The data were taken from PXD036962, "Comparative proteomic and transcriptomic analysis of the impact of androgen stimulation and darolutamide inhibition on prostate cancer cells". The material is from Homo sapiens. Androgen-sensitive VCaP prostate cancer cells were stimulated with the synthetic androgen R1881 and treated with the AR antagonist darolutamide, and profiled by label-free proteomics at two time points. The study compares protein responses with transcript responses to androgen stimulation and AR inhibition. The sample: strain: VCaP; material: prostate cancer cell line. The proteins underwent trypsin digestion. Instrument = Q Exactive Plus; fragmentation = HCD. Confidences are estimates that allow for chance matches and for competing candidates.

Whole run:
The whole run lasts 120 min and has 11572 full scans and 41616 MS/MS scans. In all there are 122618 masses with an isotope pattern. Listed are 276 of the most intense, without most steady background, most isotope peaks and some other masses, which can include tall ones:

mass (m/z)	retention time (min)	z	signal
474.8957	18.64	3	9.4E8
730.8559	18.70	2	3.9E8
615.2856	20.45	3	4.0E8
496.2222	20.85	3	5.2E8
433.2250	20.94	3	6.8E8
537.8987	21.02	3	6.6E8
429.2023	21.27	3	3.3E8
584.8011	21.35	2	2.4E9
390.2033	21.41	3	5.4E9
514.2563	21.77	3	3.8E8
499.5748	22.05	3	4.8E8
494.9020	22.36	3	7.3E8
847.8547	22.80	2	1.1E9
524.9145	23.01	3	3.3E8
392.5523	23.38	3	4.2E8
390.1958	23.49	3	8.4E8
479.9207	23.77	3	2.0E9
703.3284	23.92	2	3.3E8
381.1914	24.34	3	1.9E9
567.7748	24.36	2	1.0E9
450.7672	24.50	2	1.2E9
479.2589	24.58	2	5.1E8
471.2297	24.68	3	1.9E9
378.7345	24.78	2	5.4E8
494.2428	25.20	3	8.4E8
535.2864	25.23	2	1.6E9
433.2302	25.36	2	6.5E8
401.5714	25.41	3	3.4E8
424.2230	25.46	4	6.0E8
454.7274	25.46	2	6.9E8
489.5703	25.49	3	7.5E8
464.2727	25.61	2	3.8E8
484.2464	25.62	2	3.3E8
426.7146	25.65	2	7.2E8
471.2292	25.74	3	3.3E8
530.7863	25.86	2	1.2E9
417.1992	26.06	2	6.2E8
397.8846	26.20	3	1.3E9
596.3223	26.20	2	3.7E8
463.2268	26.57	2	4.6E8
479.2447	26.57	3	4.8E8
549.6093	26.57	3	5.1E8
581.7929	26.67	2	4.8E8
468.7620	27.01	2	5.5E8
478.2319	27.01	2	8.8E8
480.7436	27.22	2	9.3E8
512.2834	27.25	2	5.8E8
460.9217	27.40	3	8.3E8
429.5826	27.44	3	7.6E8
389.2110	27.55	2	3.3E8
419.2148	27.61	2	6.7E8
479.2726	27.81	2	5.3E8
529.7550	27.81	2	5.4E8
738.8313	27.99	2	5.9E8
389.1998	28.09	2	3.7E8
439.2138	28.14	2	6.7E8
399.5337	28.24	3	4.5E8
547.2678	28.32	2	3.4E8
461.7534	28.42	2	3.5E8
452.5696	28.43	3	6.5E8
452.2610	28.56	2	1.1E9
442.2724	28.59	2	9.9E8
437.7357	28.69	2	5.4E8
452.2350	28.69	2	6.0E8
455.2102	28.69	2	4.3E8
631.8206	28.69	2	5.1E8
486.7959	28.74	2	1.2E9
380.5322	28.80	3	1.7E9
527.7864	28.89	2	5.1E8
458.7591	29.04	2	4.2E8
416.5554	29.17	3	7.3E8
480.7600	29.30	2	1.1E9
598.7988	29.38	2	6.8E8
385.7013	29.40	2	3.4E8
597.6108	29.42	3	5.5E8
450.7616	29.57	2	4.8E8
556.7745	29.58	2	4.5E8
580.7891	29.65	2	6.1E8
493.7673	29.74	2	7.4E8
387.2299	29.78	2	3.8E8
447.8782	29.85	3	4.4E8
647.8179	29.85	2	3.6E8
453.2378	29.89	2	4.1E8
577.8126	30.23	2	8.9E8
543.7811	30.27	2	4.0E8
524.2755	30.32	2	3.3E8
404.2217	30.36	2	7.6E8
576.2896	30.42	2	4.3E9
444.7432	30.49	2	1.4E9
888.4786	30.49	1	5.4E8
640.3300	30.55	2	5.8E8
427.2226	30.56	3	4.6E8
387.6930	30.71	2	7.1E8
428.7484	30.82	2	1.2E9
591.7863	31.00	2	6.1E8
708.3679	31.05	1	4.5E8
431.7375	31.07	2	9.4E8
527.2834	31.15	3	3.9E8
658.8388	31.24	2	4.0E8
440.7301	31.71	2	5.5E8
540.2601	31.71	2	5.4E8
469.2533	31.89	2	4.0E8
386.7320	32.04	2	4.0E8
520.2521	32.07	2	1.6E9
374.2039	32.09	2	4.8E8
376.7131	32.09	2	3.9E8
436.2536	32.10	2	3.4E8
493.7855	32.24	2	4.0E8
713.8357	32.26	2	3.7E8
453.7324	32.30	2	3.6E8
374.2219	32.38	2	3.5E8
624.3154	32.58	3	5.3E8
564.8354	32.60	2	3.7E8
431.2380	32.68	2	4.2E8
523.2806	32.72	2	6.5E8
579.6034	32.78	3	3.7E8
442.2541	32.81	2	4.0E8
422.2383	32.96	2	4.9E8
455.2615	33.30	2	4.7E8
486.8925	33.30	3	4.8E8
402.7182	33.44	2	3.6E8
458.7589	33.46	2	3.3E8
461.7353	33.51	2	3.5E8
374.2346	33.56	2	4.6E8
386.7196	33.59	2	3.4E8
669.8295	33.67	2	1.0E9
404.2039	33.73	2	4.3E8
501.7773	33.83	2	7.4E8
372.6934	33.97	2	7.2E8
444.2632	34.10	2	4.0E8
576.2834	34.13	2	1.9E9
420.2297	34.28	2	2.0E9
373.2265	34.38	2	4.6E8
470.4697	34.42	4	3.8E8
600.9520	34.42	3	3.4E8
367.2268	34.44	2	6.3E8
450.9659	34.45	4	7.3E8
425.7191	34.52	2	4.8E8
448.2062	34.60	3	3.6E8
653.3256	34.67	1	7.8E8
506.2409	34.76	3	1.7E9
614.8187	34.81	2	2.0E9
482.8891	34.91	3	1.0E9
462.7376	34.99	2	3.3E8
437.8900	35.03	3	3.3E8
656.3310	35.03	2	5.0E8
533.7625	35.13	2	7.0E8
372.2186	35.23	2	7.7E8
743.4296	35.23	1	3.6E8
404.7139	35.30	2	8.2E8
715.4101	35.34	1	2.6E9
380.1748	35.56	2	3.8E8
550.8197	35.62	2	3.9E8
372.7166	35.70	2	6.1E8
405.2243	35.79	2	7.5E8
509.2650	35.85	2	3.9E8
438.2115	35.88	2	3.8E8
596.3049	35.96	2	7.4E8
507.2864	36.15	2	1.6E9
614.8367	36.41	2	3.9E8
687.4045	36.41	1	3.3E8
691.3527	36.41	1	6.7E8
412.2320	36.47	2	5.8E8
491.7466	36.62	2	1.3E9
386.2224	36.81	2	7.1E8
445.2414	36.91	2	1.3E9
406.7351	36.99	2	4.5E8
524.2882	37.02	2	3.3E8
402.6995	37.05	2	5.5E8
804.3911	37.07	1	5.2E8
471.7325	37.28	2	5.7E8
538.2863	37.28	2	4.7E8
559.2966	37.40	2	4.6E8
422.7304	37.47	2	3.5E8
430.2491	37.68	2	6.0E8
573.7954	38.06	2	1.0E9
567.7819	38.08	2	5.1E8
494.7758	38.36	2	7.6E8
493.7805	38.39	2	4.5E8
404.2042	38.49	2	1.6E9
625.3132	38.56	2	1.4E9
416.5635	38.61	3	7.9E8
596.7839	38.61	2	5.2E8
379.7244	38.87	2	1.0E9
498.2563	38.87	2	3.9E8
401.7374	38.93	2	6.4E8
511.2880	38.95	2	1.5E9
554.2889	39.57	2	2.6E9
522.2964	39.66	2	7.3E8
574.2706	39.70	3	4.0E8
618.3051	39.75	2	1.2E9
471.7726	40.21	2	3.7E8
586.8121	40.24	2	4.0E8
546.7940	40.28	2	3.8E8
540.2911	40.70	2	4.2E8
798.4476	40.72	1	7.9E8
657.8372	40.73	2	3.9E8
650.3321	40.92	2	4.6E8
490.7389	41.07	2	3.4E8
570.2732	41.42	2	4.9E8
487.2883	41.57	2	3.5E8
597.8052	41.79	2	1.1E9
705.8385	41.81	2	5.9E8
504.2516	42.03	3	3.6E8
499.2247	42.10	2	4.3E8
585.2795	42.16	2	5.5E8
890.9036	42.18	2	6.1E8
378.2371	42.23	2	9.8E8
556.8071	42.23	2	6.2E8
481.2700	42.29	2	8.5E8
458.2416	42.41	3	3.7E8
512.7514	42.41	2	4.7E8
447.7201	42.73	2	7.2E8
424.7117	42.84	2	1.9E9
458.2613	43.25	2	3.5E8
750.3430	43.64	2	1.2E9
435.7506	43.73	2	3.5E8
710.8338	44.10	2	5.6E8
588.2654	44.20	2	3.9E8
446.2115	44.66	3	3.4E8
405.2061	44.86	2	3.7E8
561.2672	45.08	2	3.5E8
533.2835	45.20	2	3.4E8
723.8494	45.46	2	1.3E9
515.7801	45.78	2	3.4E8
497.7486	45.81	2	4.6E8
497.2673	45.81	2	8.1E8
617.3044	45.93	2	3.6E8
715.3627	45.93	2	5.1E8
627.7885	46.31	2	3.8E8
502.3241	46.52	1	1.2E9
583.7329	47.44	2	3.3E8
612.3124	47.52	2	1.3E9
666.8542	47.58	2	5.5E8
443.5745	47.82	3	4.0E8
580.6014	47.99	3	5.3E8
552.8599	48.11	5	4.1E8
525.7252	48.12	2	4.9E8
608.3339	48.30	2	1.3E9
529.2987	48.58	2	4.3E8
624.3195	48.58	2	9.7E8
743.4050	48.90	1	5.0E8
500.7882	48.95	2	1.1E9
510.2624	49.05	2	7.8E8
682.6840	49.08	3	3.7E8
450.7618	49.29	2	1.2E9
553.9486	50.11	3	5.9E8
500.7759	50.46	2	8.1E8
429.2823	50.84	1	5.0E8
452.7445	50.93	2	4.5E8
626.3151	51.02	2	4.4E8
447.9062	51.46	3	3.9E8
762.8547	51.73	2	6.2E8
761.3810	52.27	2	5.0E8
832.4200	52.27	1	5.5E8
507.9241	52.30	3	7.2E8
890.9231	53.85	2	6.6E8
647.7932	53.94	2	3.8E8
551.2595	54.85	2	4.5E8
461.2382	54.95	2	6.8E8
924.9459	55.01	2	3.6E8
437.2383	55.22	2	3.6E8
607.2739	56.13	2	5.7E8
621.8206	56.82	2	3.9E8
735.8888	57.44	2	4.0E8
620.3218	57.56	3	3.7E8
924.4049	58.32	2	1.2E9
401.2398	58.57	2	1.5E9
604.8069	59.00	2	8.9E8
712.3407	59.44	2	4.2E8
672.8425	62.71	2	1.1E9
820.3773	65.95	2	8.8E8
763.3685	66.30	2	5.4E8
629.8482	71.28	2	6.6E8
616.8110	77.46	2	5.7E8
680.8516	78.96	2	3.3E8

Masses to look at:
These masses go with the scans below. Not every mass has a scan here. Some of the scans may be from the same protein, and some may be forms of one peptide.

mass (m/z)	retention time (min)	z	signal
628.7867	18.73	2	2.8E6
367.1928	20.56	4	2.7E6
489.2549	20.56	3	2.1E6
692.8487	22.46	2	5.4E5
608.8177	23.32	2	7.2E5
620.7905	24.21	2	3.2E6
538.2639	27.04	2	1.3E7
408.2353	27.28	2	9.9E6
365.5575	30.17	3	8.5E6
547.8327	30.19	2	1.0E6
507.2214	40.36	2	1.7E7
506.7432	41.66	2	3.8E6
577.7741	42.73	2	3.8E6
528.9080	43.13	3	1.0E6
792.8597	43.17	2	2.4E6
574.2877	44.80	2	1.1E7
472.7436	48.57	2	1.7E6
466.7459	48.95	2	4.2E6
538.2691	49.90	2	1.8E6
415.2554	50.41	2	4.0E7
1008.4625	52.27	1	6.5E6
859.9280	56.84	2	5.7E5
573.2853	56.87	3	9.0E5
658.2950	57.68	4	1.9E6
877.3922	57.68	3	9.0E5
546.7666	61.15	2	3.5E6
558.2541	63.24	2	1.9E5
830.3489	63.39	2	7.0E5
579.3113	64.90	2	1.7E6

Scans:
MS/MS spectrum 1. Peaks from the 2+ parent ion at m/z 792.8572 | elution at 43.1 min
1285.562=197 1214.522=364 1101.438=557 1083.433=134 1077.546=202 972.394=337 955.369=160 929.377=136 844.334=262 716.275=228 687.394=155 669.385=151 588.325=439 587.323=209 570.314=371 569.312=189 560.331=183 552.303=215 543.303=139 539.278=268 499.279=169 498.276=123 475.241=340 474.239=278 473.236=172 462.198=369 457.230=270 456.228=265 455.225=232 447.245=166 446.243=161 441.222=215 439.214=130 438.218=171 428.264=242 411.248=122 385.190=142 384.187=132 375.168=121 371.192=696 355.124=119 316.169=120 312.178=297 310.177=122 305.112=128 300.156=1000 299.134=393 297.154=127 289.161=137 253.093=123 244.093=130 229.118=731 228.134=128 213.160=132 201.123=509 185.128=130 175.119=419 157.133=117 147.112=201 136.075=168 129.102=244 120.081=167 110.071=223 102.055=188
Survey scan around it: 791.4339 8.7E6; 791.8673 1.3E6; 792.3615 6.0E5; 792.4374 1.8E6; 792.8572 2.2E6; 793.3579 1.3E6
Candidate: DLAALEQQC(cam)DEHR
Confidence: 99%
From: Glucocorticoid modulatory element-binding protein 2 (GMEB2, Q9UKD1)
Peak annotations: 102.055 [E immonium], 110.071 [H immonium], 157.133 [LA-CO internal], 175.119 [y1], 185.128 [LA internal], 201.123 [a2], 229.118 [b2], 300.156 [b3], 312.178 [y2], 371.192 [b4], 441.222 [y3], 716.275 [y5], 844.334 [y6], 955.369 [y7-NH3], 972.394 [y7], 1083.433 [y8-H2O], 1101.438 [y8], 1214.522 [y9], 1285.562 [y10]

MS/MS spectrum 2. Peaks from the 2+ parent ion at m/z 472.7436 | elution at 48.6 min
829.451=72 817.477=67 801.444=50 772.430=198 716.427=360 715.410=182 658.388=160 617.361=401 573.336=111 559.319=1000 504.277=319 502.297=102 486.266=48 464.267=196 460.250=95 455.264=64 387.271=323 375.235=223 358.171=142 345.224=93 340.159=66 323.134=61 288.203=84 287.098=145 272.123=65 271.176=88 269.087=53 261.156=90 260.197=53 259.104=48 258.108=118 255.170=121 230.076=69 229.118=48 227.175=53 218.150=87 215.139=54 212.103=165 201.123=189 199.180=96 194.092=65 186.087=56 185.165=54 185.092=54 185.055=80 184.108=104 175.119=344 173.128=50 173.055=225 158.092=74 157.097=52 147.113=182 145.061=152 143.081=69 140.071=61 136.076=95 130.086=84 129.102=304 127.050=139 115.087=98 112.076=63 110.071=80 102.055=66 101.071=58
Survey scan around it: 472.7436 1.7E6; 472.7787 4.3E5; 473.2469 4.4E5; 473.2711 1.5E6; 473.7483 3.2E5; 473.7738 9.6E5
Candidate: (fo)-SGGGVGDVLR
Confidence: 85%
Alternatives: S(fo)GGGVGDVLR 5%
From: Inositol 1,4,5-trisphosphate-gated calcium channel ITPR1 (ITPR1, Q14643)
Peak annotations for the leading candidate: 145.061 [a2], 158.092 [y1-NH3], 173.055 [b2], 175.119 [y1], 230.076 [b3], 259.104 [a4], 269.087 [b4-H2O], 271.176 [y2-NH3], 272.123 [VGD internal], 287.098 [b4], 288.203 [y2], 387.271 [y3], 502.297 [y4], 559.319 [y5], 658.388 [y6], 715.410 [y7], 772.430 [y8], 829.451 [y9]

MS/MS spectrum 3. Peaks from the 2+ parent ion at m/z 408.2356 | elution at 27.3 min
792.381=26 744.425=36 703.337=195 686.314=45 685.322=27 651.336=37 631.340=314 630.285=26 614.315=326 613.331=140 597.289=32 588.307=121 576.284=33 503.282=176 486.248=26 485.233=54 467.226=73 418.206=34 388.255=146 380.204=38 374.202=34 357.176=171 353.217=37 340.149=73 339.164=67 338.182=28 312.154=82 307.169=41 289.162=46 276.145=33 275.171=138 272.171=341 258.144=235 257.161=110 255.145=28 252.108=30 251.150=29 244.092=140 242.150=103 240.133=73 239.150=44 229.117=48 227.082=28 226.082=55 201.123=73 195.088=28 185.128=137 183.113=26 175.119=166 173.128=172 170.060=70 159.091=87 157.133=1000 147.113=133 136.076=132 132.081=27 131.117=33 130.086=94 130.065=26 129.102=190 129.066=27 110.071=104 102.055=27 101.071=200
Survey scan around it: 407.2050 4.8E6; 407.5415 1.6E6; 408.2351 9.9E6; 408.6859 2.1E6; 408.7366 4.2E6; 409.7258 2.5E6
Candidate: ALQDIQK
Confidence: 99%
From: Early endosome antigen 1 (EEA1, Q15075)
Peak annotations: 101.071 [Q immonium], 129.102 [y1-H2O], 130.086 [y1-NH3], 147.113 [y1], 157.133 [a2], 185.128 [b2], 201.123 [DI-CO internal], 229.117 [DI internal], 242.150 [LQ internal], 244.092 [QD internal], 257.161 [y2-H2O], 258.144 [y2-NH3], 275.171 [y2], 307.169 [y5-H2O 2+], 357.176 [LQD internal], 388.255 [y3], 485.233 [QDIQ internal], 503.282 [y4], 613.331 [y5-H2O], 614.315 [y5-NH3], 631.340 [y5], 744.425 [y6]

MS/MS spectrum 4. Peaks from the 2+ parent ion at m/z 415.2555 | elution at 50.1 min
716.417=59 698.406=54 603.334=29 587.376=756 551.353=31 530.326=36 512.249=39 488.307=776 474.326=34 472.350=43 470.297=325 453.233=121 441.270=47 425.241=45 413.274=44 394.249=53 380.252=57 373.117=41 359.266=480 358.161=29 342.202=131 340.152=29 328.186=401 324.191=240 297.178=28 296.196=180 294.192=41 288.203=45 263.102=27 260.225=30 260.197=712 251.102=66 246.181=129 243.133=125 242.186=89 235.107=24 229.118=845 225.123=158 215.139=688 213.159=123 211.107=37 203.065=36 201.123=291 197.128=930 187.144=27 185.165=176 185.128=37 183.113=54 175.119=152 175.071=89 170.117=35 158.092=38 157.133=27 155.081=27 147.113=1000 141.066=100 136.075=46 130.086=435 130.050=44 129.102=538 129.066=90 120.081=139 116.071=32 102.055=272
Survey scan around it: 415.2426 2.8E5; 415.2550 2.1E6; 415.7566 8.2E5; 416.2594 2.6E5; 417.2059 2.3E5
Candidate: ELVEVIK
Confidence: 99%
From: Inositol 1,4,5-trisphosphate-gated calcium channel ITPR1 (ITPR1, Q14643)
Peak annotations: 102.055 [a1], 129.102 [y1-H2O], 130.086 [y1-NH3], 147.113 [y1], 185.165 [LV-CO internal], 201.123 [VE-CO internal], 211.107 [VE-H2O internal], 213.159 [LV internal], 215.139 [a2], 225.123 [b2-H2O], 229.118 [VE internal], 242.186 [y2-H2O], 243.133 [b2], 260.197 [y2], 294.192 [y5 2+], 324.191 [b3-H2O], 328.186 [VEV internal], 342.202 [b3], 359.266 [y3], 441.270 [LVEV internal], 453.233 [b4-H2O], 470.297 [y4-H2O], 488.307 [y4], 587.376 [y5]

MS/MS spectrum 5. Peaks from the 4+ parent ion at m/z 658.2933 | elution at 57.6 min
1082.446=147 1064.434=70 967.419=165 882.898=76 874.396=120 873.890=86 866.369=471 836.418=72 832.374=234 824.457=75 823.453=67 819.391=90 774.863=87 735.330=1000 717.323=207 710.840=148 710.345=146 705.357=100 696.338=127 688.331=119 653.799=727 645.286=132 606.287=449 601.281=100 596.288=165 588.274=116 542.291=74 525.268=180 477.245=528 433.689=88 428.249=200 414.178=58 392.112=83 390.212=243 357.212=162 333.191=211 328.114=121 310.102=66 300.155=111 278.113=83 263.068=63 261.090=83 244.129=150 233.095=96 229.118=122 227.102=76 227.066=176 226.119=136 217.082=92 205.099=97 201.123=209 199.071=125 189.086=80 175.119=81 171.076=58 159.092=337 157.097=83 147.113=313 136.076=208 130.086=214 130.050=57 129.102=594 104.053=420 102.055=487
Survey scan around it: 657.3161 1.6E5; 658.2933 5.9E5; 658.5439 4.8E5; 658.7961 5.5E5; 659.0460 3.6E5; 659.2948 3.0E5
Candidate: KDIANYNKEDDIEDTMEESGWK
Confidence: 99%
From: Transmembrane 9 superfamily member 4 (TM9SF4, Q92544)
Peak annotations: 102.055 [E immonium], 104.053 [M immonium], 129.102 [y1-H2O], 130.086 [y1-NH3], 136.076 [Y immonium], 147.113 [y1], 159.092 [W immonium], 189.086 [DT-CO internal], 199.071 [DT-H2O internal], 201.123 [DI-CO internal], 205.099 [TM-CO internal], 217.082 [DT internal], 226.119 [b2-H2O], 227.102 [b2-NH3], 229.118 [DI internal], 233.095 [TM internal], 244.129 [b2], 261.090 [ME internal], 278.113 [NY internal], 300.155 [DIA internal], 333.191 [y2], 357.212 [b3], 390.212 [y3], 428.249 [b4], 433.689 [y7 2+], 477.245 [y4], 525.268 [b5-NH3], 542.291 [b5], 588.274 [y5-H2O], 596.288 [b10 2+], 606.287 [y5], 645.286 [b11-NH3 2+], 653.799 [b11 2+], 688.331 [b6-NH3], 705.357 [b6], 710.345 [b12 2+], 717.323 [y6-H2O], 735.330 [y6], 774.863 [b13 2+], 819.391 [b7], 832.374 [b14 2+], 866.369 [y7], 873.890 [b15-H2O 2+], 874.396 [b15-H2O 2+ iso1], 882.898 [b15 2+], 967.419 [y8], 1064.434 [y9-H2O], 1082.446 [y9]

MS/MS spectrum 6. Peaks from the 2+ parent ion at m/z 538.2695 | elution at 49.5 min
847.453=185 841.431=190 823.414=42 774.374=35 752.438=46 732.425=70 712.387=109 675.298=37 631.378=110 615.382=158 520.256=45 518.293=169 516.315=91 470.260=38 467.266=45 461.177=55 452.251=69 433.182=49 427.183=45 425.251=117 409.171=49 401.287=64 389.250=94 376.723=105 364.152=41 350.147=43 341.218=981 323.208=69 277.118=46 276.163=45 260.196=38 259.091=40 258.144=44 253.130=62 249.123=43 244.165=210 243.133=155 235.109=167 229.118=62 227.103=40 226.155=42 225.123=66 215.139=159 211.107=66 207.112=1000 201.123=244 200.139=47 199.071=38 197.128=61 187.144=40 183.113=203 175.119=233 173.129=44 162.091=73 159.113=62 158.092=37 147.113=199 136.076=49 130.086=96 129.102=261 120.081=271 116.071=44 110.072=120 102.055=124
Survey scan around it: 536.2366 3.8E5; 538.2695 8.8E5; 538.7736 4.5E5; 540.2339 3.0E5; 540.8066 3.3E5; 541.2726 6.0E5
Candidate: SFEELEPPK
Confidence: 99%
From: Phosphorylase b kinase regulatory subunit beta (PHKB, Q93100)
Peak annotations: 102.055 [E immonium], 120.081 [F immonium], 129.102 [y1-H2O], 130.086 [y1-NH3], 147.113 [y1], 207.112 [a2], 215.139 [EL-CO internal], 225.123 [EL-H2O internal], 226.155 [y2-H2O], 227.103 [EP internal], 235.109 [b2], 243.133 [EL internal], 244.165 [y2], 249.123 [FE-CO internal], 259.091 [EE internal], 277.118 [FE internal], 323.208 [y3-H2O], 341.218 [y3], 364.152 [b3], 452.251 [y4-H2O], 470.260 [y4], 712.387 [y6], 823.414 [y7-H2O], 841.431 [y7]

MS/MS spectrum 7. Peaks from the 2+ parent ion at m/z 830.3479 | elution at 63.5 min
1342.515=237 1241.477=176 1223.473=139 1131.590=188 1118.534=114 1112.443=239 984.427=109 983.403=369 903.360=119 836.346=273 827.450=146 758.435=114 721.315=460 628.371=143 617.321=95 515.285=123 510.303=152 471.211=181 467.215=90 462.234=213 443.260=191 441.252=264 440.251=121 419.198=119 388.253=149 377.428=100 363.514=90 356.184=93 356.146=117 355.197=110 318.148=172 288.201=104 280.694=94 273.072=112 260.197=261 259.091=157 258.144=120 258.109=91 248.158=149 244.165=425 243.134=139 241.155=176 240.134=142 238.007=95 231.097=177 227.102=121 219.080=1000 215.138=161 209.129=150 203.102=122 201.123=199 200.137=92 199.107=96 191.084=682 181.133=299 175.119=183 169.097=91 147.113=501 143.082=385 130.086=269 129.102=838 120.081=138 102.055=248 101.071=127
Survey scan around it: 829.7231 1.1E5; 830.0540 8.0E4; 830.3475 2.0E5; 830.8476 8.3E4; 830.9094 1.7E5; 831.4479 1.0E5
Candidate: SMVTEEFN(deam)GSDWEK
Confidence: 99%
From: Centromere protein V (CENPV, Q7Z7K6)
Peak annotations: 102.055 [E immonium], 120.081 [F immonium], 129.102 [y1-H2O], 130.086 [y1-NH3], 147.113 [y1], 191.084 [a2], 219.080 [b2], 258.144 [y2-H2O], 318.148 [b3], 419.198 [b4], 462.234 [y3], 721.315 [y6], 836.346 [y7], 983.403 [y8], 1112.443 [y9], 1223.473 [y10-H2O], 1241.477 [y10]

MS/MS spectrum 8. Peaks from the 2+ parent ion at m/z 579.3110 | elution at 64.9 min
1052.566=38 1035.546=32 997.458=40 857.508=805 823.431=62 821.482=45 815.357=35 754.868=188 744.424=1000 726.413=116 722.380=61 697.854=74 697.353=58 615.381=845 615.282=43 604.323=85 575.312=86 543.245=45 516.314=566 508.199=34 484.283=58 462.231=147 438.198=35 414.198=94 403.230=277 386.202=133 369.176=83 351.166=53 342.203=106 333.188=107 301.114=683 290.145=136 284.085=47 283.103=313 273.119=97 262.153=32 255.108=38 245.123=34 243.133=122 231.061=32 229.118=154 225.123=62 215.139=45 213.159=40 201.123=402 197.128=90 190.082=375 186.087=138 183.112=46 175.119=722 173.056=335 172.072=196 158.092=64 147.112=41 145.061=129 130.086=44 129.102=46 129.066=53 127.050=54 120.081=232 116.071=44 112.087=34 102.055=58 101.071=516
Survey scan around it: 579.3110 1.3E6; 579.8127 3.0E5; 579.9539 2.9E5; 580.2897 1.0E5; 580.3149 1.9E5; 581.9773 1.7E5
Candidate: DGQLEVILDR
Confidence: 99%
From: Alpha-mannosidase 2x (MAN2A2, P49641)
Peak annotations: 101.071 [Q immonium], 102.055 [E immonium], 112.087 [R-NH3 immonium], 145.061 [a2], 158.092 [y1-NH3], 173.056 [b2], 175.119 [y1], 186.087 [GQ internal], 213.159 [VI internal], 215.139 [LE-CO internal], 225.123 [LE-H2O internal], 243.133 [LE internal], 273.119 [a3], 283.103 [b3-H2O], 284.085 [b3-NH3], 290.145 [y2], 301.114 [b3], 342.203 [LEV internal], 386.202 [y3-NH3], 403.230 [y3], 414.198 [b4], 484.283 [y8-H2O 2+], 516.314 [y4], 543.245 [b5], 615.381 [y5], 726.413 [y6-H2O], 744.424 [y6], 857.508 [y7]
Another precursor seems to contribute: DLDADREVTFLEASR (3+), giving 229.118 [b2], 262.153 [y2], 333.188 [y3], 462.231 [y4], 575.312 [y5], 722.380 [y6], 815.357 [b7], 823.431 [y7]

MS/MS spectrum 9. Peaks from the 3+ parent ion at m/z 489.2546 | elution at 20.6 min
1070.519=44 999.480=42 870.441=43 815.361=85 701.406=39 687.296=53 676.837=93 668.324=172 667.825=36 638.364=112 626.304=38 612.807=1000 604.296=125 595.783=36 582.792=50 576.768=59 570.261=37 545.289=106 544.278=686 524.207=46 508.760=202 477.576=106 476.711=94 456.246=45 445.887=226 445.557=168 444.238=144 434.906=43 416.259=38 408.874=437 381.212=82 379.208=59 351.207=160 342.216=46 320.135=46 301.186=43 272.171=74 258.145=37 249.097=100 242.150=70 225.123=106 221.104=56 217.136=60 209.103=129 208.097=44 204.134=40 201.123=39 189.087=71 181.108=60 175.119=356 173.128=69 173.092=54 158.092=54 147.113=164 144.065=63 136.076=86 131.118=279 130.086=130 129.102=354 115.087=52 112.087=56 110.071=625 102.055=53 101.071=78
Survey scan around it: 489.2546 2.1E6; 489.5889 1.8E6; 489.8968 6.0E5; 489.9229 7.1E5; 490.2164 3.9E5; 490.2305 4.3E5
Candidate: LQHAEADREQLR
Confidence: 99%
From: Ski oncogene (SKI, P12755)
Peak annotations: 101.071 [Q immonium], 102.055 [E immonium], 110.071 [H immonium], 112.087 [R-NH3 immonium], 158.092 [y1-NH3], 175.119 [y1], 181.108 [HA-CO internal], 209.103 [HA internal], 225.123 [b2-NH3], 242.150 [b2], 351.207 [y5 2+], 379.208 [b3], 408.874 [y10 3+], 416.259 [y3], 444.238 [y7 2+], 508.760 [y8 2+], 544.278 [y9 2+], 604.296 [y10-NH3 2+], 612.807 [y10 2+], 667.825 [y11-H2O 2+], 668.324 [y11-NH3 2+], 676.837 [y11 2+], 701.406 [y5], 870.441 [y7-NH3], 999.480 [y8-NH3], 1070.519 [y9-NH3]

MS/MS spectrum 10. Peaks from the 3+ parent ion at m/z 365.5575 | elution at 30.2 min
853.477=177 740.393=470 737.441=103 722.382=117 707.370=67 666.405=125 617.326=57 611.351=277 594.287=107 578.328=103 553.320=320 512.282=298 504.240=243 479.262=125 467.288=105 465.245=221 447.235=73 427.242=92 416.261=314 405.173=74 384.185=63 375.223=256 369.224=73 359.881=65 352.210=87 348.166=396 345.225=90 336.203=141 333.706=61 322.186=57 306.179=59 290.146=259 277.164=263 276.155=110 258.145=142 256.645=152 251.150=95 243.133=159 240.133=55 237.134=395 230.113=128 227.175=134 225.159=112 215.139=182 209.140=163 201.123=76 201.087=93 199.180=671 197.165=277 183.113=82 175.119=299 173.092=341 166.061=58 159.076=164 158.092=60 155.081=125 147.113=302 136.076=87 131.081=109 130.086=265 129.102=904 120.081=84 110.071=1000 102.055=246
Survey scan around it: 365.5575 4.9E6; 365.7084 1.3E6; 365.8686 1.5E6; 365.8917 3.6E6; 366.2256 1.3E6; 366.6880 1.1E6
Candidate: KIIEVHVEK
Confidence: 98%
From: DnaJ homolog subfamily A member 4 (DNAJA4, Q8WW22)
Peak annotations: 102.055 [E immonium], 110.071 [H immonium], 129.102 [y1-H2O], 130.086 [y1-NH3], 147.113 [y1], 225.159 [b2-NH3], 256.645 [y4 2+], 258.145 [y2-H2O], 276.155 [y2], 306.179 [y5 2+], 336.203 [VHV internal], 352.210 [b6-NH3 2+], 359.881 [precursor-NH3 3+], 375.223 [y3], 427.242 [y7 2+], 465.245 [EVHV internal], 467.288 [b4-NH3], 479.262 [IEVH internal], 512.282 [y4], 611.351 [y5], 722.382 [y6-H2O], 740.393 [y6], 853.477 [y7]

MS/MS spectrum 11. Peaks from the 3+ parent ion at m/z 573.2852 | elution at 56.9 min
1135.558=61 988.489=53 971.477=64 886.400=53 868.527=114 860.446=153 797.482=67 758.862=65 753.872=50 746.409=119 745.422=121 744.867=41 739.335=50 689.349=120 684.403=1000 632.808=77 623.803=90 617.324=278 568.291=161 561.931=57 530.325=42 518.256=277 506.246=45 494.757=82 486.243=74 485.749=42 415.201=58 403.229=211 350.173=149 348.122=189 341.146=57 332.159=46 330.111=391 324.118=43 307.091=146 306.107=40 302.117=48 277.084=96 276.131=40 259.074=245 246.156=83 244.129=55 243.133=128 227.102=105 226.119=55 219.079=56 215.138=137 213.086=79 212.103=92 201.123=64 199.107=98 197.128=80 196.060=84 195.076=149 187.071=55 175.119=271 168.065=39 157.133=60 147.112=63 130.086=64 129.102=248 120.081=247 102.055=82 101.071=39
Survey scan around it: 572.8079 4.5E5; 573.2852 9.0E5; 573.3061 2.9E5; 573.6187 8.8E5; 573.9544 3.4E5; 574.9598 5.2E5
Candidate: NPELEFQDKVDLDR
Confidence: 99%
From: Phosphorylase b kinase regulatory subunit beta (PHKB, Q93100)
Peak annotations: 101.071 [Q immonium], 102.055 [E immonium], 120.081 [F immonium], 175.119 [y1], 195.076 [b2-NH3], 212.103 [b2], 324.118 [b3-NH3], 341.146 [b3], 403.229 [y3], 485.749 [y8-H2O 2+], 486.243 [y8-NH3 2+], 494.757 [y8 2+], 518.256 [y4], 568.291 [y9 2+], 617.324 [y5], 623.803 [y10-H2O 2+], 632.808 [y10 2+], 689.349 [y11 2+], 744.867 [y12-H2O 2+], 745.422 [y6], 753.872 [y12 2+], 860.446 [y7], 971.477 [y8-NH3], 1135.558 [y9]
Another precursor seems to contribute: EM(ox)AIPVLEAR (2+), giving 246.156 [y2], 277.084 [b2], 348.122 [b3], 684.403 [y6], 797.482 [y7], 868.527 [y8]

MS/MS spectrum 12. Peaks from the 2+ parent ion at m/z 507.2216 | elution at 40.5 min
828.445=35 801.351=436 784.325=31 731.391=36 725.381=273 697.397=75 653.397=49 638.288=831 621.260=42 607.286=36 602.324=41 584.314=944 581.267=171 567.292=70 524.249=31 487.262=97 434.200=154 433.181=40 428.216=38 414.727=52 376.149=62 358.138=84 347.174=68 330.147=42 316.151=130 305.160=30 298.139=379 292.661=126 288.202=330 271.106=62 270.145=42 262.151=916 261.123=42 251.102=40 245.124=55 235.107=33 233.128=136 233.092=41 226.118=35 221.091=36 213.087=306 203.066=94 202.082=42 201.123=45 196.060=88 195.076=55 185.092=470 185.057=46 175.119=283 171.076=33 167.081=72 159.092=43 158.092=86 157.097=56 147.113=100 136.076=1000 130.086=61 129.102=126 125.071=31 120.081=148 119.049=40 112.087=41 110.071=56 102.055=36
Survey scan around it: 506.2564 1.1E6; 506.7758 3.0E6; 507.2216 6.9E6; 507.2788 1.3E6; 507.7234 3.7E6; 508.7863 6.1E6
Candidate: DPYGFGDSR
Confidence: 99%
From: Nuclear receptor coactivator 5 (NCOA5, Q9HCD5)
Peak annotations: 112.087 [R-NH3 immonium], 120.081 [F immonium], 136.076 [Y immonium], 158.092 [y1-NH3], 175.119 [y1], 185.057 [DS-H2O internal], 185.092 [a2], 195.076 [b2-H2O], 203.066 [DS internal], 213.087 [b2], 221.091 [YG internal], 233.128 [PY-CO internal], 245.124 [y2-NH3], 261.123 [PY internal], 262.151 [y2], 358.138 [b3-H2O], 376.149 [b3], 434.200 [y4], 581.267 [y5], 621.260 [y6-NH3], 638.288 [y6], 784.325 [y7-NH3], 801.351 [y7]

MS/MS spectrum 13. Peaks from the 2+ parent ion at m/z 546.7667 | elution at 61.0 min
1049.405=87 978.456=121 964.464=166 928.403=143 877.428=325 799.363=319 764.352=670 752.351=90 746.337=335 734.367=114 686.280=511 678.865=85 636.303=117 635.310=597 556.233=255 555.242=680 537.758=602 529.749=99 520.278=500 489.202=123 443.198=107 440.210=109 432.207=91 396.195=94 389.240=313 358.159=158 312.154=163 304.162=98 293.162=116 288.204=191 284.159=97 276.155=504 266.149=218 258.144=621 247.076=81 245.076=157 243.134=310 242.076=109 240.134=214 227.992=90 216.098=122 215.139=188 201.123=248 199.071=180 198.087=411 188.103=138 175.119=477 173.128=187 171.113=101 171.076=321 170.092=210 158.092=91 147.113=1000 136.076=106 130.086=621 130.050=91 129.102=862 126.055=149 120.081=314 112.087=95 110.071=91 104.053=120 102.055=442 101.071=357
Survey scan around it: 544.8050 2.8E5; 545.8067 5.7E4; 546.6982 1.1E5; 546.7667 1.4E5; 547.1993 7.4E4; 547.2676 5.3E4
Candidate: QSLEDMLEK
Confidence: 99%
From: Beta-1,3-galactosyltransferase 6 (B3GALT6, Q96L58)
Peak annotations: 101.071 [a1], 102.055 [E immonium], 104.053 [M immonium], 129.102 [y1-H2O], 130.086 [y1-NH3], 147.113 [y1], 173.128 [SL-CO internal], 188.103 [a2], 198.087 [b2-H2O], 199.071 [b2-NH3], 201.123 [SL internal], 215.139 [LE-CO internal], 216.098 [b2], 243.134 [LE internal], 245.076 [ED internal], 247.076 [DM internal], 258.144 [y2-H2O], 276.155 [y2], 312.154 [b3-NH3], 358.159 [LED internal], 389.240 [y3], 440.210 [b4-H2O], 489.202 [LEDM internal], 520.278 [y4], 537.758 [precursor-H2O 2+], 555.242 [b5-H2O], 556.233 [b5-NH3], 635.310 [y5], 686.280 [b6-H2O], 746.337 [y6-H2O], 764.352 [y6], 799.363 [b7-H2O], 877.428 [y7], 928.403 [b8-H2O], 964.464 [y8]

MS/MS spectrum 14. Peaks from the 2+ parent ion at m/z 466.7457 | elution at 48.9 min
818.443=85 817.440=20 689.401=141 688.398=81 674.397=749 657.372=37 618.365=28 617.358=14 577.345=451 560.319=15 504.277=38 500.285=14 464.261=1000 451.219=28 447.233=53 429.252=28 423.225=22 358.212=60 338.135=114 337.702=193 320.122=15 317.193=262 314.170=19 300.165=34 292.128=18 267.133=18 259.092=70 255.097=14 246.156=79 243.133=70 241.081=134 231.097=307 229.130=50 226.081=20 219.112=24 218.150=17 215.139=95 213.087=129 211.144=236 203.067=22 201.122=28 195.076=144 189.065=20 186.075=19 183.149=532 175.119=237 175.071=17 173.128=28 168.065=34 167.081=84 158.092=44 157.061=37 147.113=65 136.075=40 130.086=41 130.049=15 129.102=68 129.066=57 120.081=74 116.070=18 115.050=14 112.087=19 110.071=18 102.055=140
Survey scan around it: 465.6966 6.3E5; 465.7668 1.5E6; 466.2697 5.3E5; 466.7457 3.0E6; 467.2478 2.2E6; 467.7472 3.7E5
Candidate: EEPLFAAR
Confidence: 99%
From: Inositol 1,4,5-trisphosphate-gated calcium channel ITPR1 (ITPR1, Q14643)
Peak annotations: 102.055 [a1], 112.087 [R-NH3 immonium], 120.081 [F immonium], 158.092 [y1-NH3], 175.119 [y1], 183.149 [PL-CO internal], 211.144 [PL internal], 219.112 [FA internal], 229.130 [y2-NH3], 231.097 [a2], 241.081 [b2-H2O], 246.156 [y2], 259.092 [b2], 300.165 [y3-NH3], 317.193 [y3], 337.702 [y6 2+], 338.135 [b3-H2O], 358.212 [PLF internal], 429.252 [PLFA internal], 447.233 [y4-NH3], 451.219 [b4-H2O], 464.261 [y4], 500.285 [PLFAA internal], 560.319 [y5-NH3], 577.345 [y5], 657.372 [y6-NH3], 674.397 [y6]

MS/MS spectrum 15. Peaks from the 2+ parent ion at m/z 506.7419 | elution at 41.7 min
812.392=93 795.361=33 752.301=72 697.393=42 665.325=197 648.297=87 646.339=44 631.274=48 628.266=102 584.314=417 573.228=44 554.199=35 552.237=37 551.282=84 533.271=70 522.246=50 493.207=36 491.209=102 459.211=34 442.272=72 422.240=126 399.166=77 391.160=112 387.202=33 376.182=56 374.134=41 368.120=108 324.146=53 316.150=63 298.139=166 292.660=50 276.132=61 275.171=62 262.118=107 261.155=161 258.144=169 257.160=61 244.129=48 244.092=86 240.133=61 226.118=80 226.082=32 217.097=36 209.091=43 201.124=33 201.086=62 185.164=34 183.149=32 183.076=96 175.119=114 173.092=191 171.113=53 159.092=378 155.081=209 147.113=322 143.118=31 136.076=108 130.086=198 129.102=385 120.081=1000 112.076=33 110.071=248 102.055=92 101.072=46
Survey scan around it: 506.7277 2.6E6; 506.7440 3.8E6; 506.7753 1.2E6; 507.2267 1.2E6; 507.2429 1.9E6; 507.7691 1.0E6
Candidate: EAFNEFQK
Confidence: 99%
From: Phosphorylase b kinase regulatory subunit beta (PHKB, Q93100)
Peak annotations: 101.072 [Q immonium], 102.055 [a1], 120.081 [F immonium], 129.102 [y1-H2O], 130.086 [y1-NH3], 147.113 [y1], 173.092 [a2], 183.076 [b2-H2O], 201.086 [b2], 226.082 [NE-H2O internal], 244.092 [NE internal], 257.160 [y2-H2O], 258.144 [y2-NH3], 262.118 [FN internal], 275.171 [y2], 276.132 [FQ internal], 391.160 [FNE internal], 422.240 [y3], 533.271 [y4-H2O], 551.282 [y4], 573.228 [b5-H2O], 648.297 [y5-NH3], 665.325 [y5], 795.361 [y6-NH3], 812.392 [y6]

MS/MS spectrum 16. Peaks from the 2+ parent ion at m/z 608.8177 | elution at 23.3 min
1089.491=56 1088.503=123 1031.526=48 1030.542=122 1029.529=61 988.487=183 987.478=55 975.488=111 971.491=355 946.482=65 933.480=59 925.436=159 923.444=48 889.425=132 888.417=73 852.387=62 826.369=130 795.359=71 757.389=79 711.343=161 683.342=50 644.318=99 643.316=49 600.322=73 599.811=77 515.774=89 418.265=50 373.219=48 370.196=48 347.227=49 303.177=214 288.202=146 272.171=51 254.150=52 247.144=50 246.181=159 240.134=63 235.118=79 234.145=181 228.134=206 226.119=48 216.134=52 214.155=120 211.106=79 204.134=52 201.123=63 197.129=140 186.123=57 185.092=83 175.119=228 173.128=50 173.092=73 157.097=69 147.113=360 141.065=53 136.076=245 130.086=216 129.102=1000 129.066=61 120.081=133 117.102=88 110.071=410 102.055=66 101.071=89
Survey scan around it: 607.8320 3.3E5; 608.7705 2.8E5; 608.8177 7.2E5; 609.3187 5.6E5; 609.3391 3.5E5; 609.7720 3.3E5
Candidate: QLSNNNQALSK
Confidence: 99%
From: Inactive histone-lysine N-methyltransferase 2E (KMT2E, Q8IZD2)
Peak annotations: 101.071 [a1], 129.102 [y1-H2O], 130.086 [y1-NH3], 147.113 [y1], 214.155 [a2], 216.134 [y2-H2O], 234.145 [y2], 347.227 [y3], 418.265 [y4], 599.811 [precursor-H2O 2+], 757.389 [y7-NH3], 852.387 [b8-H2O], 975.488 [y9]

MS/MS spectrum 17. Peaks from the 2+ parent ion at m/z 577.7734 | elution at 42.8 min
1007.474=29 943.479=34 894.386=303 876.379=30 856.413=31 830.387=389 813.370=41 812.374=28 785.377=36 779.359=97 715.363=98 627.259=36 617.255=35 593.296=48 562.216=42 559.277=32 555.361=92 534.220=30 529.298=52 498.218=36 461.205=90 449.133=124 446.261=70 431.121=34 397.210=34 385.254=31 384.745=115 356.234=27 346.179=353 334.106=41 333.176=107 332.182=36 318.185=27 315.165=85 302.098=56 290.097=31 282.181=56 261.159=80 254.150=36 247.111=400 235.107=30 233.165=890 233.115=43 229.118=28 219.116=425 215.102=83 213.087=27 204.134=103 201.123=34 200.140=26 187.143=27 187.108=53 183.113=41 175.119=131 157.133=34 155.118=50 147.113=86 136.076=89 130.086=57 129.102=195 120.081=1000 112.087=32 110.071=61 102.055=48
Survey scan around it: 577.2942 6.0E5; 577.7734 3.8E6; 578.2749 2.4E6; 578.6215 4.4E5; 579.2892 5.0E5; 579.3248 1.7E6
Candidate: FIDGEM(ox)IEGK
Confidence: 99%
From: Histone-lysine N-methyltransferase SETD7 (SETD7, Q8WTS6)
Peak annotations: 102.055 [E immonium], 120.081 [F immonium], 129.102 [y1-H2O], 130.086 [y1-NH3], 147.113 [y1], 187.108 [y2-NH3], 201.123 [ID-CO internal], 204.134 [y2], 229.118 [ID internal], 233.165 [a2], 261.159 [b2], 302.098 [DGE internal], 315.165 [y3-H2O], 333.176 [y3], 334.106 [GEM(ox) internal], 446.261 [y4], 449.133 [DGEM(ox) internal], 529.298 [y5-CH4SO], 593.296 [y5], 715.363 [y7-CH4SO], 779.359 [y7], 830.387 [y8-CH4SO], 876.379 [y8-H2O], 894.386 [y8], 1007.474 [y9]

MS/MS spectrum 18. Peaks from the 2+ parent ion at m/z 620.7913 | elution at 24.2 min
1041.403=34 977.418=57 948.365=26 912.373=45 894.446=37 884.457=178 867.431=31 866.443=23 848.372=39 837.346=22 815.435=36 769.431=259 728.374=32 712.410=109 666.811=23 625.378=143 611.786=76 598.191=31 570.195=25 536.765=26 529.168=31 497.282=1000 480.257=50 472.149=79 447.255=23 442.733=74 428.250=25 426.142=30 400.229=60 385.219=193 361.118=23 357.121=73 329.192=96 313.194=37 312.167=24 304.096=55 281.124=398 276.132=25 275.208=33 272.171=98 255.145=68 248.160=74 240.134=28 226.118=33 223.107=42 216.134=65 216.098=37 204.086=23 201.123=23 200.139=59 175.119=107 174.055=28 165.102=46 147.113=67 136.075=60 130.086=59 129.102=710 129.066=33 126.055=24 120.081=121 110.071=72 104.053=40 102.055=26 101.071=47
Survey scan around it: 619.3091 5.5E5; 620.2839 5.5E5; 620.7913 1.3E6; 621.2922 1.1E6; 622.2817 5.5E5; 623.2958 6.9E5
Candidate: (pyro)-QGGMDGSKPAGPR
Confidence: 99%
From: Ankyrin repeat and SOCS box protein 9 (ASB9, Q96DX5)
Peak annotations: 101.071 [Q immonium], 104.053 [M immonium], 129.066 [AG internal], 175.119 [y1], 216.134 [SK internal], 226.118 [PAG internal], 255.145 [y2-NH3], 272.171 [y2], 304.096 [GMD internal], 312.167 [y3-NH3], 313.194 [y6 2+], 329.192 [y3], 357.121 [b4], 361.118 [GGMD internal], 385.219 [y8 2+], 400.229 [y4], 442.733 [y9 2+], 472.149 [b5], 480.257 [y5-NH3], 497.282 [y5], 529.168 [b6], 536.765 [y11 2+], 598.191 [b7-H2O], 611.786 [precursor-H2O 2+], 625.378 [y6], 712.410 [y7], 769.431 [y8], 866.443 [y9-H2O], 867.431 [y9-NH3], 884.457 [y9]

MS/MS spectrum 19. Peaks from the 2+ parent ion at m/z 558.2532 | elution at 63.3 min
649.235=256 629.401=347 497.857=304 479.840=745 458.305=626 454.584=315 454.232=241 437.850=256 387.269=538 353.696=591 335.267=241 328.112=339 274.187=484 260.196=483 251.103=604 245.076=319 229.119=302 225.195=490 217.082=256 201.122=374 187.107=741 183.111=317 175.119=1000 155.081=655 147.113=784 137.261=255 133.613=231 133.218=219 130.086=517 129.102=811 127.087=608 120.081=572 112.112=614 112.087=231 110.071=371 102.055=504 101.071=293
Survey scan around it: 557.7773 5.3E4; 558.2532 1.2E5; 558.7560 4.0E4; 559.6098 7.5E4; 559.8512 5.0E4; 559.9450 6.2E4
Candidate: not identified

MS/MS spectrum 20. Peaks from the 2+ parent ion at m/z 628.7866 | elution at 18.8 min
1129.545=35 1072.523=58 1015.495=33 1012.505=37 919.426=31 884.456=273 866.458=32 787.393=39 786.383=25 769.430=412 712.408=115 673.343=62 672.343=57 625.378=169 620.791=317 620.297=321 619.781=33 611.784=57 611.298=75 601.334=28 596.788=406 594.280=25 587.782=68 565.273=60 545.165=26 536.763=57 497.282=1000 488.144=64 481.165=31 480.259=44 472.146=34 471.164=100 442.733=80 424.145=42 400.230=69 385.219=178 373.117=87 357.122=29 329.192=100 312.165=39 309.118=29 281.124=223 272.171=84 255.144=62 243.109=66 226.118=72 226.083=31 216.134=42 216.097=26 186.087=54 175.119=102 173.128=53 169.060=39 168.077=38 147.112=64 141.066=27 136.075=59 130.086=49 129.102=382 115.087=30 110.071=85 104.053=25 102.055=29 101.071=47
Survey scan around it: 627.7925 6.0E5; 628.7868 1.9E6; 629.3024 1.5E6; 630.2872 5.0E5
Relative to scan 18, this peptide measures about 15.99 Da heavier. Recurring here: scan 18's y4, y5, y6, y7, y8, y8 2+, y9 and y9 2+. Moved by the same mass: that scan's b4 to 373.117, b5 to 488.144, b6 to 545.165.
Candidate: (pyro)-QGGM(ox)DGSKPAGPR
Confidence: 99%
From: Ankyrin repeat and SOCS box protein 9 (ASB9, Q96DX5)
Peak annotations: 101.071 [Q immonium], 104.053 [M immonium], 141.066 [a2], 169.060 [b2], 175.119 [y1], 216.134 [SK internal], 226.083 [b3], 226.118 [PAG internal], 255.144 [y2-NH3], 272.171 [y2], 309.118 [b4-CH4SO], 312.165 [y3-NH3], 329.192 [y3], 373.117 [b4], 385.219 [y8 2+], 400.230 [y4], 424.145 [b5-CH4SO], 442.733 [y9 2+], 480.259 [y5-NH3], 481.165 [b6-CH4SO], 488.144 [b5], 497.282 [y5], 545.165 [b6], 596.788 [precursor-CH4SO 2+], 619.781 [precursor-H2O 2+], 625.378 [y6], 712.408 [y7], 769.430 [y8], 884.456 [y9]

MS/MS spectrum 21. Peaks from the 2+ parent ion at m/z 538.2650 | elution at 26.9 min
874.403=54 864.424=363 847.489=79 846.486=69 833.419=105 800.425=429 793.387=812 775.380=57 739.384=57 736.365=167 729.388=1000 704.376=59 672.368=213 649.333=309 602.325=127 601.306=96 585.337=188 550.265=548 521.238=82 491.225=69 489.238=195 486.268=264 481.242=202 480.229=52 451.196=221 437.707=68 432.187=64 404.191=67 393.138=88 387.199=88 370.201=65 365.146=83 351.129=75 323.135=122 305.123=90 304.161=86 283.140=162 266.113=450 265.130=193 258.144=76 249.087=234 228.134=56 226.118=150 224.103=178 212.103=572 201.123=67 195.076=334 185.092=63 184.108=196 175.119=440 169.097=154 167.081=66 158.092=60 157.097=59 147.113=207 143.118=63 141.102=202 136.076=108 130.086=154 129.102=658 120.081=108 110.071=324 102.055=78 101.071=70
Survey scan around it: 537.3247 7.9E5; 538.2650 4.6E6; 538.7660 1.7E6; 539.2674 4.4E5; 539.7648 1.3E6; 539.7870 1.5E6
Candidate: NPAGSVVM(ox)ER
Confidence: 99%
From: Pyridoxal kinase (PDXK, O00764)
Peak annotations: 102.055 [E immonium], 141.102 [PA-CO internal], 158.092 [y1-NH3], 169.097 [PA internal], 175.119 [y1], 184.108 [a2], 195.076 [b2-NH3], 212.103 [b2], 226.118 [PAG internal], 265.130 [b3-H2O], 266.113 [b3-NH3], 283.140 [b3], 304.161 [y2], 323.135 [b4-NH3], 387.199 [y3-CH4SO], 451.196 [y3], 481.242 [y9 2+], 486.268 [y4-CH4SO], 550.265 [y4], 585.337 [y5-CH4SO], 649.333 [y5], 672.368 [y6-CH4SO], 729.388 [y7-CH4SO], 736.365 [y6], 775.380 [y7-H2O], 793.387 [y7], 800.425 [y8-CH4SO], 864.424 [y8]

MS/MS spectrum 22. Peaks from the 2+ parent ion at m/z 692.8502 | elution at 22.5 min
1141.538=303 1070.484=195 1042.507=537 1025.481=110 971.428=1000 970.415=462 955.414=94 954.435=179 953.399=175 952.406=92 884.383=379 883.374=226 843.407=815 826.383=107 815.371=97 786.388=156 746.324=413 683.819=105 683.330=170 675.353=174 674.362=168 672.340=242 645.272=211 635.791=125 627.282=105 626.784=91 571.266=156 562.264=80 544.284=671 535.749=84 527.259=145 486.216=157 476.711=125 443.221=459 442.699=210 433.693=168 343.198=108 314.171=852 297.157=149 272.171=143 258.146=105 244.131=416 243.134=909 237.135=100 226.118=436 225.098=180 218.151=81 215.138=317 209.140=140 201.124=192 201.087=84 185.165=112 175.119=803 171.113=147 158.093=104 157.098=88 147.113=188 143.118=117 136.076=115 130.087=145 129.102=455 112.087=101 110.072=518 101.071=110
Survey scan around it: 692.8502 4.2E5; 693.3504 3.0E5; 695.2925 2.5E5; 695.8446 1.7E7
Candidate: GSVVAQGNGAPASNR
Confidence: 99%
From: Adiponectin receptor protein 1 (ADIPOR1, Q96A54)
Peak annotations: 101.071 [Q immonium], 112.087 [R-NH3 immonium], 158.093 [y1-NH3], 175.119 [y1], 226.118 [b3-H2O], 244.131 [b3], 297.157 [GAPA internal], 343.198 [b4], 527.259 [y5-NH3], 544.284 [y5], 672.340 [y7], 786.388 [y8], 826.383 [y9-NH3], 843.407 [y9], 954.435 [y10-NH3], 1025.481 [y11-NH3], 1042.507 [y11]
Another precursor seems to contribute: LEAVSHTSDMHR (2+), giving 243.134 [b2], 314.171 [b3], 443.221 [y3], 746.324 [y6], 970.415 [y8]

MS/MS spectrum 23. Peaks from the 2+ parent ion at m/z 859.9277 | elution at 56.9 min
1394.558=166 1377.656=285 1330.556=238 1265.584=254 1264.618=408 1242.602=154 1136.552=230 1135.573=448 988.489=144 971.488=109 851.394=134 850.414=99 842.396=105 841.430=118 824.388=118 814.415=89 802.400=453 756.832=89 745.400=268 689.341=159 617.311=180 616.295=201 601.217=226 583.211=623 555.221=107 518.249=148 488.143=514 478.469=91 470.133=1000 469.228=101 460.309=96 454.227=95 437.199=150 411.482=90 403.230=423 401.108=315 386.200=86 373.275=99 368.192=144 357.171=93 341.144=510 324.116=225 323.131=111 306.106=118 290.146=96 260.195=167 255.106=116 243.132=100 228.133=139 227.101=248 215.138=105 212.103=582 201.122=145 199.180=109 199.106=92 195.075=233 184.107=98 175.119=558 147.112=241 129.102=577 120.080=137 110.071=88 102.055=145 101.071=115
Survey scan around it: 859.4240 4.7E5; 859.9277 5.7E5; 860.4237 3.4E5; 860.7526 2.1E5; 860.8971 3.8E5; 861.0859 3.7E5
Candidate: NPELEFQDKVDLDR picked at isotope +1
Confidence: 99%
From: Phosphorylase b kinase regulatory subunit beta (PHKB, Q93100)
Peak annotations: 101.071 [Q immonium], 102.055 [E immonium], 120.080 [F immonium], 175.119 [y1], 184.107 [a2], 195.075 [b2-NH3], 212.103 [b2], 290.146 [y2], 323.131 [b3-H2O], 324.116 [b3-NH3], 341.144 [b3], 386.200 [y3-NH3], 403.230 [y3], 437.199 [b4-NH3], 454.227 [b4], 469.228 [PELE internal], 518.249 [y4], 616.295 [PELEF internal], 689.341 [y11 2+], 802.400 [y13 2+], 850.414 [precursor-H2O 2+], 971.488 [y8-NH3], 988.489 [y8], 1135.573 [y9], 1264.618 [y10]

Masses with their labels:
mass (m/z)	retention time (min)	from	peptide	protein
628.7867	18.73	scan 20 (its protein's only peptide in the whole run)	(pyro)-QGGM(ox)DGSKPAGPR	ASB9 (rests on one peptide)
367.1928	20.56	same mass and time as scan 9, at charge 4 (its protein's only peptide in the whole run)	LQHAEADREQLR	SKI (rests on one peptide)
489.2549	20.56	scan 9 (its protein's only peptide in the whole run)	LQHAEADREQLR	SKI (rests on one peptide)
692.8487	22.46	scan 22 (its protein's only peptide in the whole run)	GSVVAQGNGAPASNR	ADIPOR1 (rests on one peptide)
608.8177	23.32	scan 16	QLSNNNQALSK	KMT2E
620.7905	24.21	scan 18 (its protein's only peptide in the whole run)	(pyro)-QGGMDGSKPAGPR	ASB9 (rests on one peptide)
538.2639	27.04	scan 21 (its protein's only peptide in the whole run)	NPAGSVVM(ox)ER	PDXK (rests on one peptide)
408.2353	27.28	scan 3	ALQDIQK	EEA1
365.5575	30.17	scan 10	KIIEVHVEK	DNAJA4
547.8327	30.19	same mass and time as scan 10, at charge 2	KIIEVHVEK	DNAJA4
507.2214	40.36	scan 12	DPYGFGDSR	NCOA5
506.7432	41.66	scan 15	EAFNEFQK	PHKB
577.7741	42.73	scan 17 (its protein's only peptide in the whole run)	FIDGEM(ox)IEGK	SETD7 (rests on one peptide)
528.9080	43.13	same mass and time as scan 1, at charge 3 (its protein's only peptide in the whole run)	DLAALEQQC(cam)DEHR	GMEB2 (rests on one peptide)
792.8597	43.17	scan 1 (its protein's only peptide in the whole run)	DLAALEQQC(cam)DEHR	GMEB2 (rests on one peptide)
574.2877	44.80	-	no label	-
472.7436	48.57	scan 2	(fo)-SGGGVGDVLR (site uncertain)	ITPR1
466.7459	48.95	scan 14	EEPLFAAR	ITPR1
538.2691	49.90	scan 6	SFEELEPPK	PHKB
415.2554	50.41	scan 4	ELVEVIK	ITPR1
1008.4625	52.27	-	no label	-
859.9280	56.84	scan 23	NPELEFQDKVDLDR picked at isotope +1	PHKB
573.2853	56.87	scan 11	NPELEFQDKVDLDR	PHKB
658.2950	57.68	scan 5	KDIANYNKEDDIEDTMEESGWK	TM9SF4
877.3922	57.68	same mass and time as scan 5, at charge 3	KDIANYNKEDDIEDTMEESGWK	TM9SF4
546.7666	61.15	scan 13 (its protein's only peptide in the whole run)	QSLEDMLEK	B3GALT6 (rests on one peptide)
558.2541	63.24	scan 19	no label	-
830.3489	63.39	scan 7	SMVTEEFN(deam)GSDWEK	CENPV
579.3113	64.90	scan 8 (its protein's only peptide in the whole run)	DGQLEVILDR	MAN2A2 (rests on one peptide)

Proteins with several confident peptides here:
- Scans 2, 4 and 14: 3 peptides of Inositol 1,4,5-trisphosphate-gated calcium channel ITPR1 (ITPR1, Q14643). These scans cover residues 2128-2134, 2553-2562 and 2567-2574 of its 2758 residues.
- Scans 6, 11, 15 and 23: 3 peptides of Phosphorylase b kinase regulatory subunit beta (PHKB, Q93100). These scans cover residues 684-692, 1013-1026 and 1030-1037 of its 1093 residues.